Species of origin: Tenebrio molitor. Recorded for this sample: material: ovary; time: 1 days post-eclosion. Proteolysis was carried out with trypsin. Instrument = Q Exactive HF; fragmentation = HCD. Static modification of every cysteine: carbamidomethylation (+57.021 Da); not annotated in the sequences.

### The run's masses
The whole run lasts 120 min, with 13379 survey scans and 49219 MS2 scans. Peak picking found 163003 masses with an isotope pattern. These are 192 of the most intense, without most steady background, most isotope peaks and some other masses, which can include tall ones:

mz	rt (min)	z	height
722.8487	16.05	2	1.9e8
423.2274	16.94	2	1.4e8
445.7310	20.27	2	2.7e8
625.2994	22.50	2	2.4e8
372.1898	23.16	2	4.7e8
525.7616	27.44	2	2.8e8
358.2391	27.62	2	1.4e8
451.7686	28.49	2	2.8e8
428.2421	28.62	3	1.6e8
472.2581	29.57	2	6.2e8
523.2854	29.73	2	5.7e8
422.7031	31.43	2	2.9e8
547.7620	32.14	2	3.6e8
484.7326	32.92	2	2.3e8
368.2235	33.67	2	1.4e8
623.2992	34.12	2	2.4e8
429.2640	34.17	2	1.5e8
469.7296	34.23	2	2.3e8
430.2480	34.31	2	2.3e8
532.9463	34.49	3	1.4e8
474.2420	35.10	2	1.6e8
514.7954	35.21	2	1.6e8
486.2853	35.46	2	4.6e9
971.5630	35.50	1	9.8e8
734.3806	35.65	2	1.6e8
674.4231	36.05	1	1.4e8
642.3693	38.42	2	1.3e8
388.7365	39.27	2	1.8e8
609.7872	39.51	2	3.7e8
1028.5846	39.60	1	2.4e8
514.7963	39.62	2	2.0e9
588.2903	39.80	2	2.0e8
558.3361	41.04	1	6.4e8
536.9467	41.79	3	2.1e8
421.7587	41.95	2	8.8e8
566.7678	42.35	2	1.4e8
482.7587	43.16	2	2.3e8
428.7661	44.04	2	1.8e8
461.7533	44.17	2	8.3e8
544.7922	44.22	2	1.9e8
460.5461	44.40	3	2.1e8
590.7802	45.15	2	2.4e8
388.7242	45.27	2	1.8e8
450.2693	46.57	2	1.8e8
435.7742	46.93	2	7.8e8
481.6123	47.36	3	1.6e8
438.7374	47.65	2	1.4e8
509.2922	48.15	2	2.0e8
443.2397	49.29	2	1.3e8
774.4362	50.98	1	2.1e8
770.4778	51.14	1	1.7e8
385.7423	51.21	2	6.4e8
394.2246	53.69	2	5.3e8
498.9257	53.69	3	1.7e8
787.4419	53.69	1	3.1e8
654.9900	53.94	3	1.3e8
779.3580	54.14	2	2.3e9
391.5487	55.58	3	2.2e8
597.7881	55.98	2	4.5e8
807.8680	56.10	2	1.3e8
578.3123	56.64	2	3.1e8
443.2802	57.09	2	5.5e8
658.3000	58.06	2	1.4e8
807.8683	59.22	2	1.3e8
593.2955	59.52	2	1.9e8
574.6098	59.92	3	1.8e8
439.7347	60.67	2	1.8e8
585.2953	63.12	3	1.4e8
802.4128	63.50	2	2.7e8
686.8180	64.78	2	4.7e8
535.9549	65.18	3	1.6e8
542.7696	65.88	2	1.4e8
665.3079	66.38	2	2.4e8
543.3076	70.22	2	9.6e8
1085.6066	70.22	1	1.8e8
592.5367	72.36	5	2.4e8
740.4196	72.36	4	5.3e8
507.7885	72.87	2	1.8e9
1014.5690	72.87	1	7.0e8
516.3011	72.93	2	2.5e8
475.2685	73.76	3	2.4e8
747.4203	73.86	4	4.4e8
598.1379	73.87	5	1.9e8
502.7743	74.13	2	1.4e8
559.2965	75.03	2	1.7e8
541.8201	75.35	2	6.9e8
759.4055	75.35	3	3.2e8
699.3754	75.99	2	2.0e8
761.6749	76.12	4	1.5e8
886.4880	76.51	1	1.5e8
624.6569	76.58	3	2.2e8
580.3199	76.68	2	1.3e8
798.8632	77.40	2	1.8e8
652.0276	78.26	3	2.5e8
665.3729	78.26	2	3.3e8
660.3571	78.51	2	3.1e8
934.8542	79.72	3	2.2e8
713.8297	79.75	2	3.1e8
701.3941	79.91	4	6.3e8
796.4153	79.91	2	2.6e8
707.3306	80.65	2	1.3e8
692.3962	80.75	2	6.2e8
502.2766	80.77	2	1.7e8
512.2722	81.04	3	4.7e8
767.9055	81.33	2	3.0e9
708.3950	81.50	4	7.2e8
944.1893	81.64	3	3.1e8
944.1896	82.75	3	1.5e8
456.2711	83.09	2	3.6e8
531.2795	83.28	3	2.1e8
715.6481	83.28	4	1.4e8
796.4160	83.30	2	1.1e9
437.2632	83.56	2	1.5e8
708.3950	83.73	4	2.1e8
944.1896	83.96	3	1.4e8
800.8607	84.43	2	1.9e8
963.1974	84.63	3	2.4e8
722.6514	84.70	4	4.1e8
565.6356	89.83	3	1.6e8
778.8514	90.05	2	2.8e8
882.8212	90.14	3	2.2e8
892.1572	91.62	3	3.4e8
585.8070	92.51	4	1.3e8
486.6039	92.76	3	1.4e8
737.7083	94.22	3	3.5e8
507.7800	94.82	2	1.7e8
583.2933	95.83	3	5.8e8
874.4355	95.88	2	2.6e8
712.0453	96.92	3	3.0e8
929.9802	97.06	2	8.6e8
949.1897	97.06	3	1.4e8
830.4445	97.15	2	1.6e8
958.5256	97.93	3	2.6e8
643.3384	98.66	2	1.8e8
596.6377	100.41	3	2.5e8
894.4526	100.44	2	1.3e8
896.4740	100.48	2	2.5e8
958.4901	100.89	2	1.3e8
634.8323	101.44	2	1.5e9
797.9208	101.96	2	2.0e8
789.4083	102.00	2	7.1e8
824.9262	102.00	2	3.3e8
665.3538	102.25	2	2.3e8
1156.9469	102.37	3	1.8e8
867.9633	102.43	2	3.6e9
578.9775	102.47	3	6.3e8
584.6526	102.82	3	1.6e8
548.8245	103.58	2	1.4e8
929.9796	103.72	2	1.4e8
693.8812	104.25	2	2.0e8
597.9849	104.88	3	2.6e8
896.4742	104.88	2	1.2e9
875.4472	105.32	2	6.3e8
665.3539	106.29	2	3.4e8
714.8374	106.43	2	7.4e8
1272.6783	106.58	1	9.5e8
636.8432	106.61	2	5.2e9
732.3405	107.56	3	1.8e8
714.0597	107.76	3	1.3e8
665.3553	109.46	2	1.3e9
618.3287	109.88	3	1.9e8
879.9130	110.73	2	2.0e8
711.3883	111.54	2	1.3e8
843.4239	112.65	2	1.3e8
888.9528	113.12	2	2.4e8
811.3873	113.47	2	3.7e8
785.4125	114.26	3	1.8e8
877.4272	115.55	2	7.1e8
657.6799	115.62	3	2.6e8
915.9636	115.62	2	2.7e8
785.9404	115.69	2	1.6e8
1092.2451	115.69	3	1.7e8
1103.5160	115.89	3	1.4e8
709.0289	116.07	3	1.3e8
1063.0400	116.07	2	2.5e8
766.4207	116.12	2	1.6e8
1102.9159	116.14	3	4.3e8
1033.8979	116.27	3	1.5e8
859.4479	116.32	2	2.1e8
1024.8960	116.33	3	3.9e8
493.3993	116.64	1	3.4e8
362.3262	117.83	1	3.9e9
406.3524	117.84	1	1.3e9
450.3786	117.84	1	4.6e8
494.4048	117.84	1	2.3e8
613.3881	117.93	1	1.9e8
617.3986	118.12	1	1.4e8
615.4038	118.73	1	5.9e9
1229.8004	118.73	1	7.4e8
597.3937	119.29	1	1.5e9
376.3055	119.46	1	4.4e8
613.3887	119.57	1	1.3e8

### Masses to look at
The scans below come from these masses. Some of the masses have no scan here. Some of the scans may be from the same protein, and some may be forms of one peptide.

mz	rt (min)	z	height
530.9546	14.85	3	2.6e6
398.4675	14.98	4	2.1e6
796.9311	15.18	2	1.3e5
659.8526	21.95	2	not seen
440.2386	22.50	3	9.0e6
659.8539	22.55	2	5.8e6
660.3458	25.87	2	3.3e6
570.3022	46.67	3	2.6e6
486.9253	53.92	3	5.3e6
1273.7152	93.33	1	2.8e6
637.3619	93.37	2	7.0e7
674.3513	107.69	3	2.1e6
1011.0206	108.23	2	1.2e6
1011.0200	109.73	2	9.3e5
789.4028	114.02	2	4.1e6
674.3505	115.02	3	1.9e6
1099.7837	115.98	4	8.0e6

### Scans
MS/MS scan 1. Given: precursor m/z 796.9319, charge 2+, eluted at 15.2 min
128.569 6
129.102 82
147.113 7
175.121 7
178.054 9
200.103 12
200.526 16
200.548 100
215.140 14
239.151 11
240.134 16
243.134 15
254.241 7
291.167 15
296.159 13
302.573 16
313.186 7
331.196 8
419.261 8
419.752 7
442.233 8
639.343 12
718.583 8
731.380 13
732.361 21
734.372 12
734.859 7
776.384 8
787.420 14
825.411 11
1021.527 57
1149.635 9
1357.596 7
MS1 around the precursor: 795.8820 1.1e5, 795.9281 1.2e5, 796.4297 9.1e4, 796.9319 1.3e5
Assignment: ELAQKPVGEGYKGSK picked at isotope +2
Probability correct: 99%
Protein: Peptidyl-prolyl cis-trans isomerase (GEV33_011088, A0A8J6HC67)
Assignments:
128.569 6 ?
129.102 82 y1-H2O
147.113 7 y1
175.121 7 ?
178.054 9 ?
200.103 12 ?
200.526 16 ?
200.548 100 ?
215.140 14 a2
239.151 11 ?
240.134 16 ?
243.134 15 b2
254.241 7 ?
291.167 15 y3
296.159 13 b3-H2O
302.573 16 ?
313.186 7 int(LAQ)
331.196 8 ?
419.261 8 y4
419.752 7 ?
442.233 8 b4
639.343 12 y6
718.583 8 ?
731.380 13 ?
732.361 21 ?
734.372 12 ?
734.859 7 ?
776.384 8 ?
787.420 14 precursor-NH3++
825.411 11 y8
1021.527 57 y10
1149.635 9 y11
1357.596 7 ?

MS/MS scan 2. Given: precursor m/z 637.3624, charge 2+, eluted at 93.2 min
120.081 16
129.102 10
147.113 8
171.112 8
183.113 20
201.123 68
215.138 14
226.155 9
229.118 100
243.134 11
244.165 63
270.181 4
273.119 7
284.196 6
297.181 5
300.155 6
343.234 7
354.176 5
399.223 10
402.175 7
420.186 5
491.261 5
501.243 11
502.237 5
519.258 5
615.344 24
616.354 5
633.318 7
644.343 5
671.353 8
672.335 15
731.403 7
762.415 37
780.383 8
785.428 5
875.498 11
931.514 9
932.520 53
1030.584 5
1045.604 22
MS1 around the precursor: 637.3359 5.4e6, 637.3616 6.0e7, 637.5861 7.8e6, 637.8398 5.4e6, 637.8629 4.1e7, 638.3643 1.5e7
Assignment: VEIGLFGNTVPK
Probability correct: 99%
Protein: Peptidyl-prolyl cis-trans isomerase (GEV33_011088, A0A8J6HC67)
Assignments:
120.081 16 imm(F)
129.102 10 y1-H2O
147.113 8 y1
171.112 8 int(IG)
183.113 20 ?
201.123 68 a2
215.138 14 int(EI-CO)
226.155 9 y2-H2O
229.118 100 b2
243.134 11 int(EI)
244.165 63 y2
270.181 4 ?
273.119 7 int(GNT)
284.196 6 int(IGL)
297.181 5 ?
300.155 6 int(EIG)
343.234 7 y3
354.176 5 ?
399.223 10 b4
402.175 7 ?
420.186 5 int(FGNT)
491.261 5 ?
501.243 11 ?
502.237 5 ?
519.258 5 ?
615.344 24 y6
616.354 5 ?
633.318 7 ?
644.343 5 ?
671.353 8 ?
672.335 15 ?
731.403 7 ?
762.415 37 y7
780.383 8 ?
785.428 5 ?
875.498 11 y8
931.514 9 ?
932.520 53 y9
1030.584 5 ?
1045.604 22 y10

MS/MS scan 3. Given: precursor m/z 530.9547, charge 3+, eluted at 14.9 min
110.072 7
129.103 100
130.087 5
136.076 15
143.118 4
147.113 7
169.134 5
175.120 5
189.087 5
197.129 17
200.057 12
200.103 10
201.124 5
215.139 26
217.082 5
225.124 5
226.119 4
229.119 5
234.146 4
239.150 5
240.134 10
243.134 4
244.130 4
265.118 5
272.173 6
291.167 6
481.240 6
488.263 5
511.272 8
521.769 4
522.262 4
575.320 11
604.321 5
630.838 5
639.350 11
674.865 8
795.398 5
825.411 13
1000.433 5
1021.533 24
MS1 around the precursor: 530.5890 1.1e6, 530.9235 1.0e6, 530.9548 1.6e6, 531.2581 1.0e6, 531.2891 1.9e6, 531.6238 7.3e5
Assignment: ELAQKPVGEGYKGSK
Probability correct: 99%
Protein: Peptidyl-prolyl cis-trans isomerase (GEV33_011088, A0A8J6HC67)
Assignments:
110.072 7 ?
129.103 100 y1-H2O
130.087 5 y1-NH3
136.076 15 imm(Y)
143.118 4 ?
147.113 7 y1
169.134 5 ?
175.120 5 ?
189.087 5 ?
197.129 17 ?
200.057 12 ?
200.103 10 ?
201.124 5 ?
215.139 26 a2
217.082 5 ?
225.124 5 b2-H2O
226.119 4 ?
229.119 5 ?
234.146 4 y2
239.150 5 ?
240.134 10 ?
243.134 4 b2
244.130 4 ?
265.118 5 ?
272.173 6 ?
291.167 6 y3
481.240 6 ?
488.263 5 ?
511.272 8 y10++
521.769 4 ?
522.262 4 ?
575.320 11 y11++
604.321 5 ?
630.838 5 y12-NH3++
639.350 11 y6
674.865 8 y13++
795.398 5 ?
825.411 13 y8
1000.433 5 ?
1021.533 24 y10

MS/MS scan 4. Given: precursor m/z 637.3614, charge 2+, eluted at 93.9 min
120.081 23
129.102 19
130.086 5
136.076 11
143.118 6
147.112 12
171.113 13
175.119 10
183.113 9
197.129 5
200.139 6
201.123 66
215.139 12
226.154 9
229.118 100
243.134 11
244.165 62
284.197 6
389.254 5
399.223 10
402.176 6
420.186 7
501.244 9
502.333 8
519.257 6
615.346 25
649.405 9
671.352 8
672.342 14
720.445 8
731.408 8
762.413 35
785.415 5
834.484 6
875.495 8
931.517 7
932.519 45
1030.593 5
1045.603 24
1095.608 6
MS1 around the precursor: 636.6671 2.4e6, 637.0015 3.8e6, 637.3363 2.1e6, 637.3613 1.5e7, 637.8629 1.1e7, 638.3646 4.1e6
The same precursor as scan 2. Shared peaks include scan 2's b4, y1, y2, y6, y7, y8, y9 and y10.
Assignment: VEIGLFGNTVPK
Probability correct: 99%
Protein: Peptidyl-prolyl cis-trans isomerase (GEV33_011088, A0A8J6HC67)
Assignments:
120.081 23 imm(F)
129.102 19 y1-H2O
130.086 5 y1-NH3
136.076 11 ?
143.118 6 int(IG-CO)
147.112 12 y1
171.113 13 int(IG)
175.119 10 ?
183.113 9 ?
197.129 5 int(VP)
200.139 6 ?
201.123 66 a2
215.139 12 int(EI-CO)
226.154 9 y2-H2O
229.118 100 b2
243.134 11 int(EI)
244.165 62 y2
284.197 6 int(IGL)
389.254 5 ?
399.223 10 b4
402.176 6 ?
420.186 7 int(FGNT)
501.244 9 ?
502.333 8 ?
519.257 6 ?
615.346 25 y6
649.405 9 ?
671.352 8 ?
672.342 14 ?
720.445 8 ?
731.408 8 ?
762.413 35 y7
785.415 5 ?
834.484 6 ?
875.495 8 y8
931.517 7 ?
932.519 45 y9
1030.593 5 ?
1045.603 24 y10
1095.608 6 ?

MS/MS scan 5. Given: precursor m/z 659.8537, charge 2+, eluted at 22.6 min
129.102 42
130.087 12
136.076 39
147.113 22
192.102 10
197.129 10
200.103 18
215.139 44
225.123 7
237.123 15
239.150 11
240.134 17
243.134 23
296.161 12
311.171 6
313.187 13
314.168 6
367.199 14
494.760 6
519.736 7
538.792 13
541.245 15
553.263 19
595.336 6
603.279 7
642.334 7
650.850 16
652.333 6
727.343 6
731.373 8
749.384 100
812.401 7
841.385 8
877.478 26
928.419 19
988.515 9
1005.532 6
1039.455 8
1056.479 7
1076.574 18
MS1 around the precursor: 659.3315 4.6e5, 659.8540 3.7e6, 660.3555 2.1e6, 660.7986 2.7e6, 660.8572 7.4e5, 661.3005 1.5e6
Compared with scan 3, this peptide measures about 272.15 Da lighter. Recurring here: scan 3's b2 and y1. Moved by the same mass, divided by the ion's charge: that scan's y6 to 367.199 (y3 here), y8 to 553.263 (y5 here), y10 to 749.384 (y7 here), y13++ to 538.792 (y10++ here).
Assignment: ELAQKPVGEGYK
Probability correct: 99%
Protein: Peptidyl-prolyl cis-trans isomerase (GEV33_011088, A0A8J6HC67)
Assignments:
129.102 42 y1-H2O
130.087 12 y1-NH3
136.076 39 imm(Y)
147.113 22 y1
192.102 10 ?
197.129 10 int(PV)
200.103 18 int(AQ)
215.139 44 a2
225.123 7 b2-H2O
237.123 15 ?
239.150 11 ?
240.134 17 ?
243.134 23 b2
296.161 12 b3-H2O
311.171 6 ?
313.187 13 int(LAQ)
314.168 6 b3
367.199 14 y3
494.760 6 y9-NH3++
519.736 7 ?
538.792 13 y10++
541.245 15 ?
553.263 19 y5
595.336 6 y11++
603.279 7 int(PVGEGY)
642.334 7 ?
650.850 16 precursor-H2O++
652.333 6 y6
727.343 6 ?
731.373 8 y7-H2O
749.384 100 y7
812.401 7 ?
841.385 8 ?
877.478 26 y8
928.419 19 ?
988.515 9 y9-NH3
1005.532 6 y9
1039.455 8 ?
1056.479 7 ?
1076.574 18 y10
Probable co-eluting peptide: YTQSNSVCYAK (2+), giving y4 541.245, y6 727.343, y7 841.385, y8 928.419, y9 1056.479

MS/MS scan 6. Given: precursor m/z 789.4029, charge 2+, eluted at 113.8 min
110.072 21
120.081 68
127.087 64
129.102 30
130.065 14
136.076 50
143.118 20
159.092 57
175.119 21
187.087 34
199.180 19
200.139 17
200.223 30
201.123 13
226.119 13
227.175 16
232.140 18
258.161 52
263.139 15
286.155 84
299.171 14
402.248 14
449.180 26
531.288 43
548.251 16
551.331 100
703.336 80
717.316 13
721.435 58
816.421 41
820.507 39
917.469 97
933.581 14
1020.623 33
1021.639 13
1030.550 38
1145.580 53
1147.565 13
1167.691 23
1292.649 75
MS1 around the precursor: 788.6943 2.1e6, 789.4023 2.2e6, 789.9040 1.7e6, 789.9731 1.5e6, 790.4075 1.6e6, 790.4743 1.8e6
Assignment: VWFDITIGDEAVGR
Probability correct: 99%
Protein: Peptidyl-prolyl cis-trans isomerase (GEV33_011088, A0A8J6HC67)
Assignments:
110.072 21 ?
120.081 68 imm(F)
127.087 64 ?
129.102 30 ?
130.065 14 ?
136.076 50 ?
143.118 20 ?
159.092 57 imm(W)
175.119 21 y1
187.087 34 ?
199.180 19 ?
200.139 17 ?
200.223 30 ?
201.123 13 ?
226.119 13 ?
227.175 16 ?
232.140 18 y2
258.161 52 a2
263.139 15 ?
286.155 84 b2
299.171 14 ?
402.248 14 y4
449.180 26 int(WFD)
531.288 43 y5
548.251 16 b4
551.331 100 ?
703.336 80 y7
717.316 13 ?
721.435 58 ?
816.421 41 y8
820.507 39 ?
917.469 97 y9
933.581 14 ?
1020.623 33 ?
1021.639 13 ?
1030.550 38 y10
1145.580 53 y11
1147.565 13 ?
1167.691 23 ?
1292.649 75 y12

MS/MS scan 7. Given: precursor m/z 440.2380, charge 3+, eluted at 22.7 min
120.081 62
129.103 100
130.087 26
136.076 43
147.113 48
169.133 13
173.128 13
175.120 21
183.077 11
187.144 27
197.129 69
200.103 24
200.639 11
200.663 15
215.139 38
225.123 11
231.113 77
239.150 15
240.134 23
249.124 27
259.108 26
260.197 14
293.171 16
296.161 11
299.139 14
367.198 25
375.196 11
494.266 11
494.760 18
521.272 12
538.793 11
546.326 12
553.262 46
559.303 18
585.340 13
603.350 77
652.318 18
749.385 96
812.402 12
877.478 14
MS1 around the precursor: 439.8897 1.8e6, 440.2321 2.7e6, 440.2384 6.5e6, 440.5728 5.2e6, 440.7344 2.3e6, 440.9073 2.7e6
Same neutral mass as scan 5, at another charge and at about the same time. The peaks in common include that scan's y1, y3, y5, y7, y8 and y10++.
Assignment: ELAQKPVGEGYK
Probability correct: 99%
Protein: Peptidyl-prolyl cis-trans isomerase (GEV33_011088, A0A8J6HC67)
Assignments:
120.081 62 ?
129.103 100 y1-H2O
130.087 26 y1-NH3
136.076 43 imm(Y)
147.113 48 y1
169.133 13 ?
173.128 13 ?
175.120 21 ?
183.077 11 ?
187.144 27 ?
197.129 69 ?
200.103 24 ?
200.639 11 ?
200.663 15 ?
215.139 38 a2
225.123 11 b2-H2O
231.113 77 ?
239.150 15 ?
240.134 23 ?
249.124 27 ?
259.108 26 ?
260.197 14 ?
293.171 16 ?
296.161 11 b3-H2O
299.139 14 ?
367.198 25 y3
375.196 11 y7++
494.266 11 y9-H2O++
494.760 18 y9-NH3++
521.272 12 ?
538.793 11 y10++
546.326 12 ?
553.262 46 y5
559.303 18 ?
585.340 13 ?
603.350 77 ?
652.318 18 ?
749.385 96 y7
812.402 12 ?
877.478 14 y8

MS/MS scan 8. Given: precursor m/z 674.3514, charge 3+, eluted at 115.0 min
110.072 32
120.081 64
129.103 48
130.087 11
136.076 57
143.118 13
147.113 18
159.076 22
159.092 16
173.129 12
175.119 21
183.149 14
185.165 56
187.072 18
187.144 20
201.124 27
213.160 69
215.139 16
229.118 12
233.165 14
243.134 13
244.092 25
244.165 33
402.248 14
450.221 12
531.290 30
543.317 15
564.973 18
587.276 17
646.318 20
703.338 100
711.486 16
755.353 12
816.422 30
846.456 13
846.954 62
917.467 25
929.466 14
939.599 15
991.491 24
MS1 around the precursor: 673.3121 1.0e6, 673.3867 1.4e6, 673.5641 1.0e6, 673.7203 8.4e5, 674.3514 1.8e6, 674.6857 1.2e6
Relative to scan 6, the neutral mass is about 443.24 Da heavier. Recurring here: scan 6's y1, y4, y5, y7, y8 and y9. Moved by the same mass: scan 6's b4 to 991.491 (b8 here).
Assignment: VTDKVWFDITIGDEAVGR
Probability correct: 99%
Protein: Peptidyl-prolyl cis-trans isomerase (GEV33_011088, A0A8J6HC67)
Assignments:
110.072 32 ?
120.081 64 imm(F)
129.103 48 ?
130.087 11 ?
136.076 57 ?
143.118 13 ?
147.113 18 ?
159.076 22 ?
159.092 16 imm(W)
173.129 12 a2
175.119 21 y1
183.149 14 ?
185.165 56 ?
187.072 18 ?
187.144 20 ?
201.124 27 b2
213.160 69 ?
215.139 16 ?
229.118 12 ?
233.165 14 ?
243.134 13 ?
244.092 25 ?
244.165 33 ?
402.248 14 y4
450.221 12 ?
531.290 30 y5
543.317 15 b5
564.973 18 ?
587.276 17 ?
646.318 20 y6
703.338 100 y7
711.486 16 ?
755.353 12 ?
816.422 30 y8
846.456 13 ?
846.954 62 ?
917.467 25 y9
929.466 14 ?
939.599 15 ?
991.491 24 b8

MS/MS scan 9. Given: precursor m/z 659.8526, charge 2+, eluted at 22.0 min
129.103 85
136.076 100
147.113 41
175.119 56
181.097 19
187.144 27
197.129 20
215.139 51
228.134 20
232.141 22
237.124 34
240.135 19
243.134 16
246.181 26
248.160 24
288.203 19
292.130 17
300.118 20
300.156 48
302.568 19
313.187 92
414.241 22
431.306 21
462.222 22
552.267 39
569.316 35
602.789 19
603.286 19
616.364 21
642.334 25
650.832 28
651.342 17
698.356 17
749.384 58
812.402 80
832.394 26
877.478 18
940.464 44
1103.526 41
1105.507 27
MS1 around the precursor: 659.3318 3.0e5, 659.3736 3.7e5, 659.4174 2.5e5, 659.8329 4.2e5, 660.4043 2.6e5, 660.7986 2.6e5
Same neutral mass as scan 7, in a different charge state. Recurring here: scan 7's y1, y7 and y8.
Assignment: ELAQKPVGEGYK
Probability correct: 90%
Protein: Peptidyl-prolyl cis-trans isomerase (GEV33_011088, A0A8J6HC67)
Assignments:
129.103 85 y1-H2O
136.076 100 imm(Y)
147.113 41 y1
175.119 56 ?
181.097 19 ?
187.144 27 ?
197.129 20 ?
215.139 51 a2
228.134 20 ?
232.141 22 ?
237.124 34 ?
240.135 19 ?
243.134 16 b2
246.181 26 ?
248.160 24 ?
288.203 19 ?
292.130 17 ?
300.118 20 ?
300.156 48 ?
302.568 19 ?
313.187 92 int(LAQ)
414.241 22 ?
431.306 21 ?
462.222 22 ?
552.267 39 ?
569.316 35 ?
602.789 19 ?
603.286 19 ?
616.364 21 ?
642.334 25 ?
650.832 28 ?
651.342 17 precursor-NH3++
698.356 17 ?
749.384 58 y7
812.402 80 ?
832.394 26 ?
877.478 18 y8
940.464 44 ?
1103.526 41 ?
1105.507 27 ?

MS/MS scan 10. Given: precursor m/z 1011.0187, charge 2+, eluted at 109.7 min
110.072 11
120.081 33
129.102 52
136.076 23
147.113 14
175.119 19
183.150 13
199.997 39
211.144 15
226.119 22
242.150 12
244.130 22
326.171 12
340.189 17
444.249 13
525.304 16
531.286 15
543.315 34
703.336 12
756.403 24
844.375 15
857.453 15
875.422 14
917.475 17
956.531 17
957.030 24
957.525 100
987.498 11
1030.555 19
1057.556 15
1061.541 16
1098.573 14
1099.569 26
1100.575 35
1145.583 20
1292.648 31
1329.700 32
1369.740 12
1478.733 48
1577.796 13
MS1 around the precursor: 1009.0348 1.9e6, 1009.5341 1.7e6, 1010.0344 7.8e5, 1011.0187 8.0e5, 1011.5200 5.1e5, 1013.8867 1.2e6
Same neutral mass as scan 8, at another charge, but 5 min earlier. The peaks in common include that scan's b5, y1, y5, y7 and y9.
Assignment: VTDKVWFDITIGDEAVGR
Probability correct: 99%
Protein: Peptidyl-prolyl cis-trans isomerase (GEV33_011088, A0A8J6HC67)
Assignments:
110.072 11 ?
120.081 33 imm(F)
129.102 52 ?
136.076 23 ?
147.113 14 ?
175.119 19 y1
183.150 13 ?
199.997 39 ?
211.144 15 ?
226.119 22 ?
242.150 12 ?
244.130 22 ?
326.171 12 ?
340.189 17 ?
444.249 13 b4
525.304 16 b5-H2O
531.286 15 y5
543.315 34 b5
703.336 12 y7
756.403 24 ?
844.375 15 ?
857.453 15 ?
875.422 14 ?
917.475 17 y9
956.531 17 ?
957.030 24 ?
957.525 100 ?
987.498 11 ?
1030.555 19 y10
1057.556 15 ?
1061.541 16 ?
1098.573 14 ?
1099.569 26 ?
1100.575 35 ?
1145.583 20 y11
1292.648 31 y12
1329.700 32 ?
1369.740 12 ?
1478.733 48 y13
1577.796 13 y14

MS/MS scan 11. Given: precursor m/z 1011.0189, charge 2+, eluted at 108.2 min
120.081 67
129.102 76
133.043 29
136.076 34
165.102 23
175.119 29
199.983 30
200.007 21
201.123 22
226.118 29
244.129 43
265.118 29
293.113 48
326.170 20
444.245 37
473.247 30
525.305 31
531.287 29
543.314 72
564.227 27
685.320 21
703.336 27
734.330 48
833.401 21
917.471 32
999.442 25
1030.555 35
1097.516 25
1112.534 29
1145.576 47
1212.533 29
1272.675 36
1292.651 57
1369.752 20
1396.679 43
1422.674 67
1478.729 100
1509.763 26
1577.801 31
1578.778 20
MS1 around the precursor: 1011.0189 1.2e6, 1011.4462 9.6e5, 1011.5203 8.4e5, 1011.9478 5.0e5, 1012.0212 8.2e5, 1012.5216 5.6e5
Same precursor as scan 10, but 2 min earlier. Recurring here: scan 10's y5, y7, y9, y10, y11, y12, y13 and y14.
Assignment: VTDKVWFDITIGDEAVGR
Probability correct: 99%
Protein: Peptidyl-prolyl cis-trans isomerase (GEV33_011088, A0A8J6HC67)
Assignments:
120.081 67 imm(F)
129.102 76 ?
133.043 29 ?
136.076 34 ?
165.102 23 ?
175.119 29 y1
199.983 30 ?
200.007 21 ?
201.123 22 b2
226.118 29 ?
244.129 43 int(DK)
265.118 29 ?
293.113 48 ?
326.170 20 ?
444.245 37 b4
473.247 30 ?
525.305 31 b5-H2O
531.287 29 y5
543.314 72 b5
564.227 27 ?
685.320 21 y7-H2O
703.336 27 y7
734.330 48 ?
833.401 21 ?
917.471 32 y9
999.442 25 ?
1030.555 35 y10
1097.516 25 ?
1112.534 29 ?
1145.576 47 y11
1212.533 29 ?
1272.675 36 ?
1292.651 57 y12
1369.752 20 ?
1396.679 43 ?
1422.674 67 ?
1478.729 100 y13
1509.763 26 ?
1577.801 31 y14
1578.778 20 ?

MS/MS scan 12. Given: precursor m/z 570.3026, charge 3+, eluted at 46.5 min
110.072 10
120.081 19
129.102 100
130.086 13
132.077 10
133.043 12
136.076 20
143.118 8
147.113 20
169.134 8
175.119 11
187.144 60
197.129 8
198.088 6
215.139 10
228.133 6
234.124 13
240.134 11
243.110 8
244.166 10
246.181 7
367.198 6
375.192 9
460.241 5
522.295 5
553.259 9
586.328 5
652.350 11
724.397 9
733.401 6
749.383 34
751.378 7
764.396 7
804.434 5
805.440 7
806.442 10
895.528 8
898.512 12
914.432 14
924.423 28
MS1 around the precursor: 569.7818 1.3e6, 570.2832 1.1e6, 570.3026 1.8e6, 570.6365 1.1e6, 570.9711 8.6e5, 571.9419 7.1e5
Assignment: NFKELAQ[Deamidated]KPVGEGYK
Probability correct: 45%
Also possible: N[Deamidated]FKELAQKPVGEGYK (35%)
The doubt is over which residue is modified.
Protein: Peptidyl-prolyl cis-trans isomerase (GEV33_011088, A0A8J6HC67), if the peptide is right
Assignments, assuming the first:
110.072 10 ?
120.081 19 imm(F)
129.102 100 y1-H2O
130.086 13 y1-NH3
132.077 10 ?
133.043 12 ?
136.076 20 imm(Y)
143.118 8 ?
147.113 20 y1
169.134 8 ?
175.119 11 ?
187.144 60 ?
197.129 8 ?
198.088 6 ?
215.139 10 ?
228.133 6 ?
234.124 13 a2
240.134 11 ?
243.110 8 ?
244.166 10 ?
246.181 7 ?
367.198 6 y3
375.192 9 y7++
460.241 5 ?
522.295 5 ?
553.259 9 y5
586.328 5 ?
652.350 11 ?
724.397 9 y13++
733.401 6 ?
749.383 34 y7
751.378 7 ?
764.396 7 ?
804.434 5 ?
805.440 7 ?
806.442 10 ?
895.528 8 ?
898.512 12 ?
914.432 14 ?
924.423 28 ?

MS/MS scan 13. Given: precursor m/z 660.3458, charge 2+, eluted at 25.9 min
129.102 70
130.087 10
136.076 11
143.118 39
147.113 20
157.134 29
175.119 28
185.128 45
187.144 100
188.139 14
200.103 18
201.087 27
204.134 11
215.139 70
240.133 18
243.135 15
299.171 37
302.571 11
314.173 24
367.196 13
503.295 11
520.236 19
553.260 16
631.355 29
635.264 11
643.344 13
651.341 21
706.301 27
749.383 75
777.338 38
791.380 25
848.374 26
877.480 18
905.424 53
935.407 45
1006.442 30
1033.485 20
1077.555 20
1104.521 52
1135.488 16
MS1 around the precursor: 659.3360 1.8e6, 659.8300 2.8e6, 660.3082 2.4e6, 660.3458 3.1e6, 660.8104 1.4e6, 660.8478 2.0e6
Relative to scan 5, the neutral mass is about 0.98 Da heavier. The peaks in common include that scan's b2, b3, y1, y3, y5, y7 and y8. Moved by the same mass: scan 5's y10 to 1077.555.
Assignment: ELAQ[Deamidated]KPVGEGYK
Probability correct: 99%
Protein: Peptidyl-prolyl cis-trans isomerase (GEV33_011088, A0A8J6HC67)
Assignments:
129.102 70 y1-H2O
130.087 10 y1-NH3
136.076 11 imm(Y)
143.118 39 ?
147.113 20 y1
157.134 29 ?
175.119 28 ?
185.128 45 ?
187.144 100 ?
188.139 14 ?
200.103 18 ?
201.087 27 ?
204.134 11 ?
215.139 70 a2
240.133 18 ?
243.135 15 b2
299.171 37 ?
302.571 11 ?
314.173 24 b3
367.196 13 y3
503.295 11 ?
520.236 19 ?
553.260 16 y5
631.355 29 ?
635.264 11 ?
643.344 13 ?
651.341 21 precursor-H2O++
706.301 27 ?
749.383 75 y7
777.338 38 ?
791.380 25 ?
848.374 26 ?
877.480 18 y8
905.424 53 ?
935.407 45 ?
1006.442 30 ?
1033.485 20 ?
1077.555 20 y10
1104.521 52 ?
1135.488 16 ?

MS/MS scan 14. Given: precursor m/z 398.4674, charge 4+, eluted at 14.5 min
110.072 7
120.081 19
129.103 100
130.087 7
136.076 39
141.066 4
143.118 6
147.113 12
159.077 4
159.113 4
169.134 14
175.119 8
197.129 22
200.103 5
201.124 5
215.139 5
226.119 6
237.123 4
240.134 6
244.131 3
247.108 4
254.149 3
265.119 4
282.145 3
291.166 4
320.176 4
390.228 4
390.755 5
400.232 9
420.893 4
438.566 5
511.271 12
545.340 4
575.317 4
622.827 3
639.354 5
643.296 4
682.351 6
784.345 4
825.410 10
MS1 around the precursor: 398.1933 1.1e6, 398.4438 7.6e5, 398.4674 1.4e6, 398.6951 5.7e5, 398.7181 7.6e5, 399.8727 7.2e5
Same neutral mass as scan 3, in a different charge state and at about the same time. Shared peaks include scan 3's y1, y3, y8, y10++ and y11++.
Assignment: ELAQKPVGEGYKGSK
Probability correct: 90%
Protein: Peptidyl-prolyl cis-trans isomerase (GEV33_011088, A0A8J6HC67)
Assignments:
110.072 7 ?
120.081 19 ?
129.103 100 y1-H2O
130.087 7 y1-NH3
136.076 39 imm(Y)
141.066 4 ?
143.118 6 ?
147.113 12 y1
159.077 4 ?
159.113 4 ?
169.134 14 ?
175.119 8 ?
197.129 22 ?
200.103 5 ?
201.124 5 ?
215.139 5 a2
226.119 6 ?
237.123 4 ?
240.134 6 ?
244.131 3 ?
247.108 4 ?
254.149 3 int(PVG)
265.119 4 ?
282.145 3 ?
291.166 4 y3
320.176 4 y6++
390.228 4 ?
390.755 5 ?
400.232 9 ?
420.893 4 ?
438.566 5 ?
511.271 12 y10++
545.340 4 ?
575.317 4 y11++
622.827 3 ?
639.354 5 ?
643.296 4 ?
682.351 6 ?
784.345 4 ?
825.410 10 y8

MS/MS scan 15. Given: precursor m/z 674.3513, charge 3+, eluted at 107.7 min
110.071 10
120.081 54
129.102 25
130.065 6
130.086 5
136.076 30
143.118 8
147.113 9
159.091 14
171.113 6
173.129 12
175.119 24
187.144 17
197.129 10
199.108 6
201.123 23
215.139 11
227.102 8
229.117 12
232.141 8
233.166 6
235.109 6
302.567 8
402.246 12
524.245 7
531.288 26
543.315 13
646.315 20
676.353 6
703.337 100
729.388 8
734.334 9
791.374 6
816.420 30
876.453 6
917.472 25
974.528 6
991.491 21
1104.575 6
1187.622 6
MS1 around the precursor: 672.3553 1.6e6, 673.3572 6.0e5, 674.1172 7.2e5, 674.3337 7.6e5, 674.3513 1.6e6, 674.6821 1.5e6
Same precursor as scan 8, but 7 min earlier. Shared peaks include that scan's b8, y1, y4, y5, y6, y7, y8 and y9.
Assignment: VTDKVWFDITIGDEAVGR
Probability correct: 99%
Protein: Peptidyl-prolyl cis-trans isomerase (GEV33_011088, A0A8J6HC67)
Assignments:
110.071 10 ?
120.081 54 imm(F)
129.102 25 ?
130.065 6 ?
130.086 5 ?
136.076 30 ?
143.118 8 int(IG-CO)
147.113 9 ?
159.091 14 imm(W)
171.113 6 int(IG)
173.129 12 a2
175.119 24 y1
187.144 17 int(IT-CO)
197.129 10 int(IT-H2O)
199.108 6 ?
201.123 23 b2
215.139 11 int(IT)
227.102 8 ?
229.117 12 int(DI)
232.141 8 y2
233.166 6 ?
235.109 6 ?
302.567 8 ?
402.246 12 y4
524.245 7 ?
531.288 26 y5
543.315 13 b5
646.315 20 y6
676.353 6 ?
703.337 100 y7
729.388 8 b6
734.334 9 ?
791.374 6 ?
816.420 30 y8
876.453 6 b7
917.472 25 y9
974.528 6 ?
991.491 21 b8
1104.575 6 b9
1187.622 6 b10-H2O

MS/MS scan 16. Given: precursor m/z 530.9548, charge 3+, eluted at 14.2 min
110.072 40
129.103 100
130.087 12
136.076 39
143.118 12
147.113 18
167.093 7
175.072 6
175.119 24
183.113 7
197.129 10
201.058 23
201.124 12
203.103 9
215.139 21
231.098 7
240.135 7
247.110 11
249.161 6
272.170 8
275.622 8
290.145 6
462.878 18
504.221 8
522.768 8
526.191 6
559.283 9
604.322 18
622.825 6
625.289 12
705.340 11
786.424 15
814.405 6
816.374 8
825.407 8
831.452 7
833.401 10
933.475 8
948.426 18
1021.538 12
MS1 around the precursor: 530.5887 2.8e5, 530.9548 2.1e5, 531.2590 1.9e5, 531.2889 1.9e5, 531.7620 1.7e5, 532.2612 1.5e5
Same precursor as scan 3. The peaks in common include that scan's y1, y8 and y10.
Assignment: ELAQKPVGEGYKGSK
Probability correct: 60%
Protein: Peptidyl-prolyl cis-trans isomerase (GEV33_011088, A0A8J6HC67), if the peptide is right
Assignments:
110.072 40 ?
129.103 100 y1-H2O
130.087 12 y1-NH3
136.076 39 imm(Y)
143.118 12 ?
147.113 18 y1
167.093 7 ?
175.072 6 ?
175.119 24 ?
183.113 7 ?
197.129 10 ?
201.058 23 ?
201.124 12 ?
203.103 9 ?
215.139 21 a2
231.098 7 ?
240.135 7 ?
247.110 11 ?
249.161 6 ?
272.170 8 ?
275.622 8 ?
290.145 6 ?
462.878 18 ?
504.221 8 ?
522.768 8 ?
526.191 6 ?
559.283 9 ?
604.322 18 ?
622.825 6 ?
625.289 12 ?
705.340 11 ?
786.424 15 ?
814.405 6 ?
816.374 8 ?
825.407 8 y8
831.452 7 ?
833.401 10 ?
933.475 8 ?
948.426 18 ?
1021.538 12 y10

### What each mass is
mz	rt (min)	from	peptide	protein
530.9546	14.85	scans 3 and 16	ELAQKPVGEGYKGSK	Peptidyl-prolyl cis-trans isomerase (A0A8J6HC67)
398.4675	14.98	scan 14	ELAQKPVGEGYKGSK	Peptidyl-prolyl cis-trans isomerase (A0A8J6HC67)
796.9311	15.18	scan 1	ELAQKPVGEGYKGSK picked at isotope +2	Peptidyl-prolyl cis-trans isomerase (A0A8J6HC67)
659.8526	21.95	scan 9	ELAQKPVGEGYK	Peptidyl-prolyl cis-trans isomerase (A0A8J6HC67)
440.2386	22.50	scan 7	ELAQKPVGEGYK	Peptidyl-prolyl cis-trans isomerase (A0A8J6HC67)
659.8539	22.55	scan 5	ELAQKPVGEGYK	Peptidyl-prolyl cis-trans isomerase (A0A8J6HC67)
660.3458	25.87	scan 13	ELAQ[Deamidated]KPVGEGYK	Peptidyl-prolyl cis-trans isomerase (A0A8J6HC67)
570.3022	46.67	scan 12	NFKELAQ[Deamidated]KPVGEGYK (only a guess)	Peptidyl-prolyl cis-trans isomerase (A0A8J6HC67), if the peptide is right
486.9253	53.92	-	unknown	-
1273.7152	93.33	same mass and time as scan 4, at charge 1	VEIGLFGNTVPK	Peptidyl-prolyl cis-trans isomerase (A0A8J6HC67)
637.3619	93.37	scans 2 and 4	VEIGLFGNTVPK	Peptidyl-prolyl cis-trans isomerase (A0A8J6HC67)
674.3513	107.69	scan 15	VTDKVWFDITIGDEAVGR	Peptidyl-prolyl cis-trans isomerase (A0A8J6HC67)
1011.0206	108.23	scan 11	VTDKVWFDITIGDEAVGR	Peptidyl-prolyl cis-trans isomerase (A0A8J6HC67)
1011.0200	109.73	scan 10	VTDKVWFDITIGDEAVGR	Peptidyl-prolyl cis-trans isomerase (A0A8J6HC67)
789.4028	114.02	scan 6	VWFDITIGDEAVGR	Peptidyl-prolyl cis-trans isomerase (A0A8J6HC67)
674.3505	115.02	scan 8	VTDKVWFDITIGDEAVGR	Peptidyl-prolyl cis-trans isomerase (A0A8J6HC67)
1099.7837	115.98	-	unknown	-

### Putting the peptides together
- Scans 1, 2, 3, 4, 5, 6, 7, 8, 9, 10, 11, 13, 14 and 15: 5 peptides of Peptidyl-prolyl cis-trans isomerase (GEV33_011088, A0A8J6HC67). These scans cover residues 31-60 and 67-81 of its 209 residues. Scans 12 and 16 may belong here too.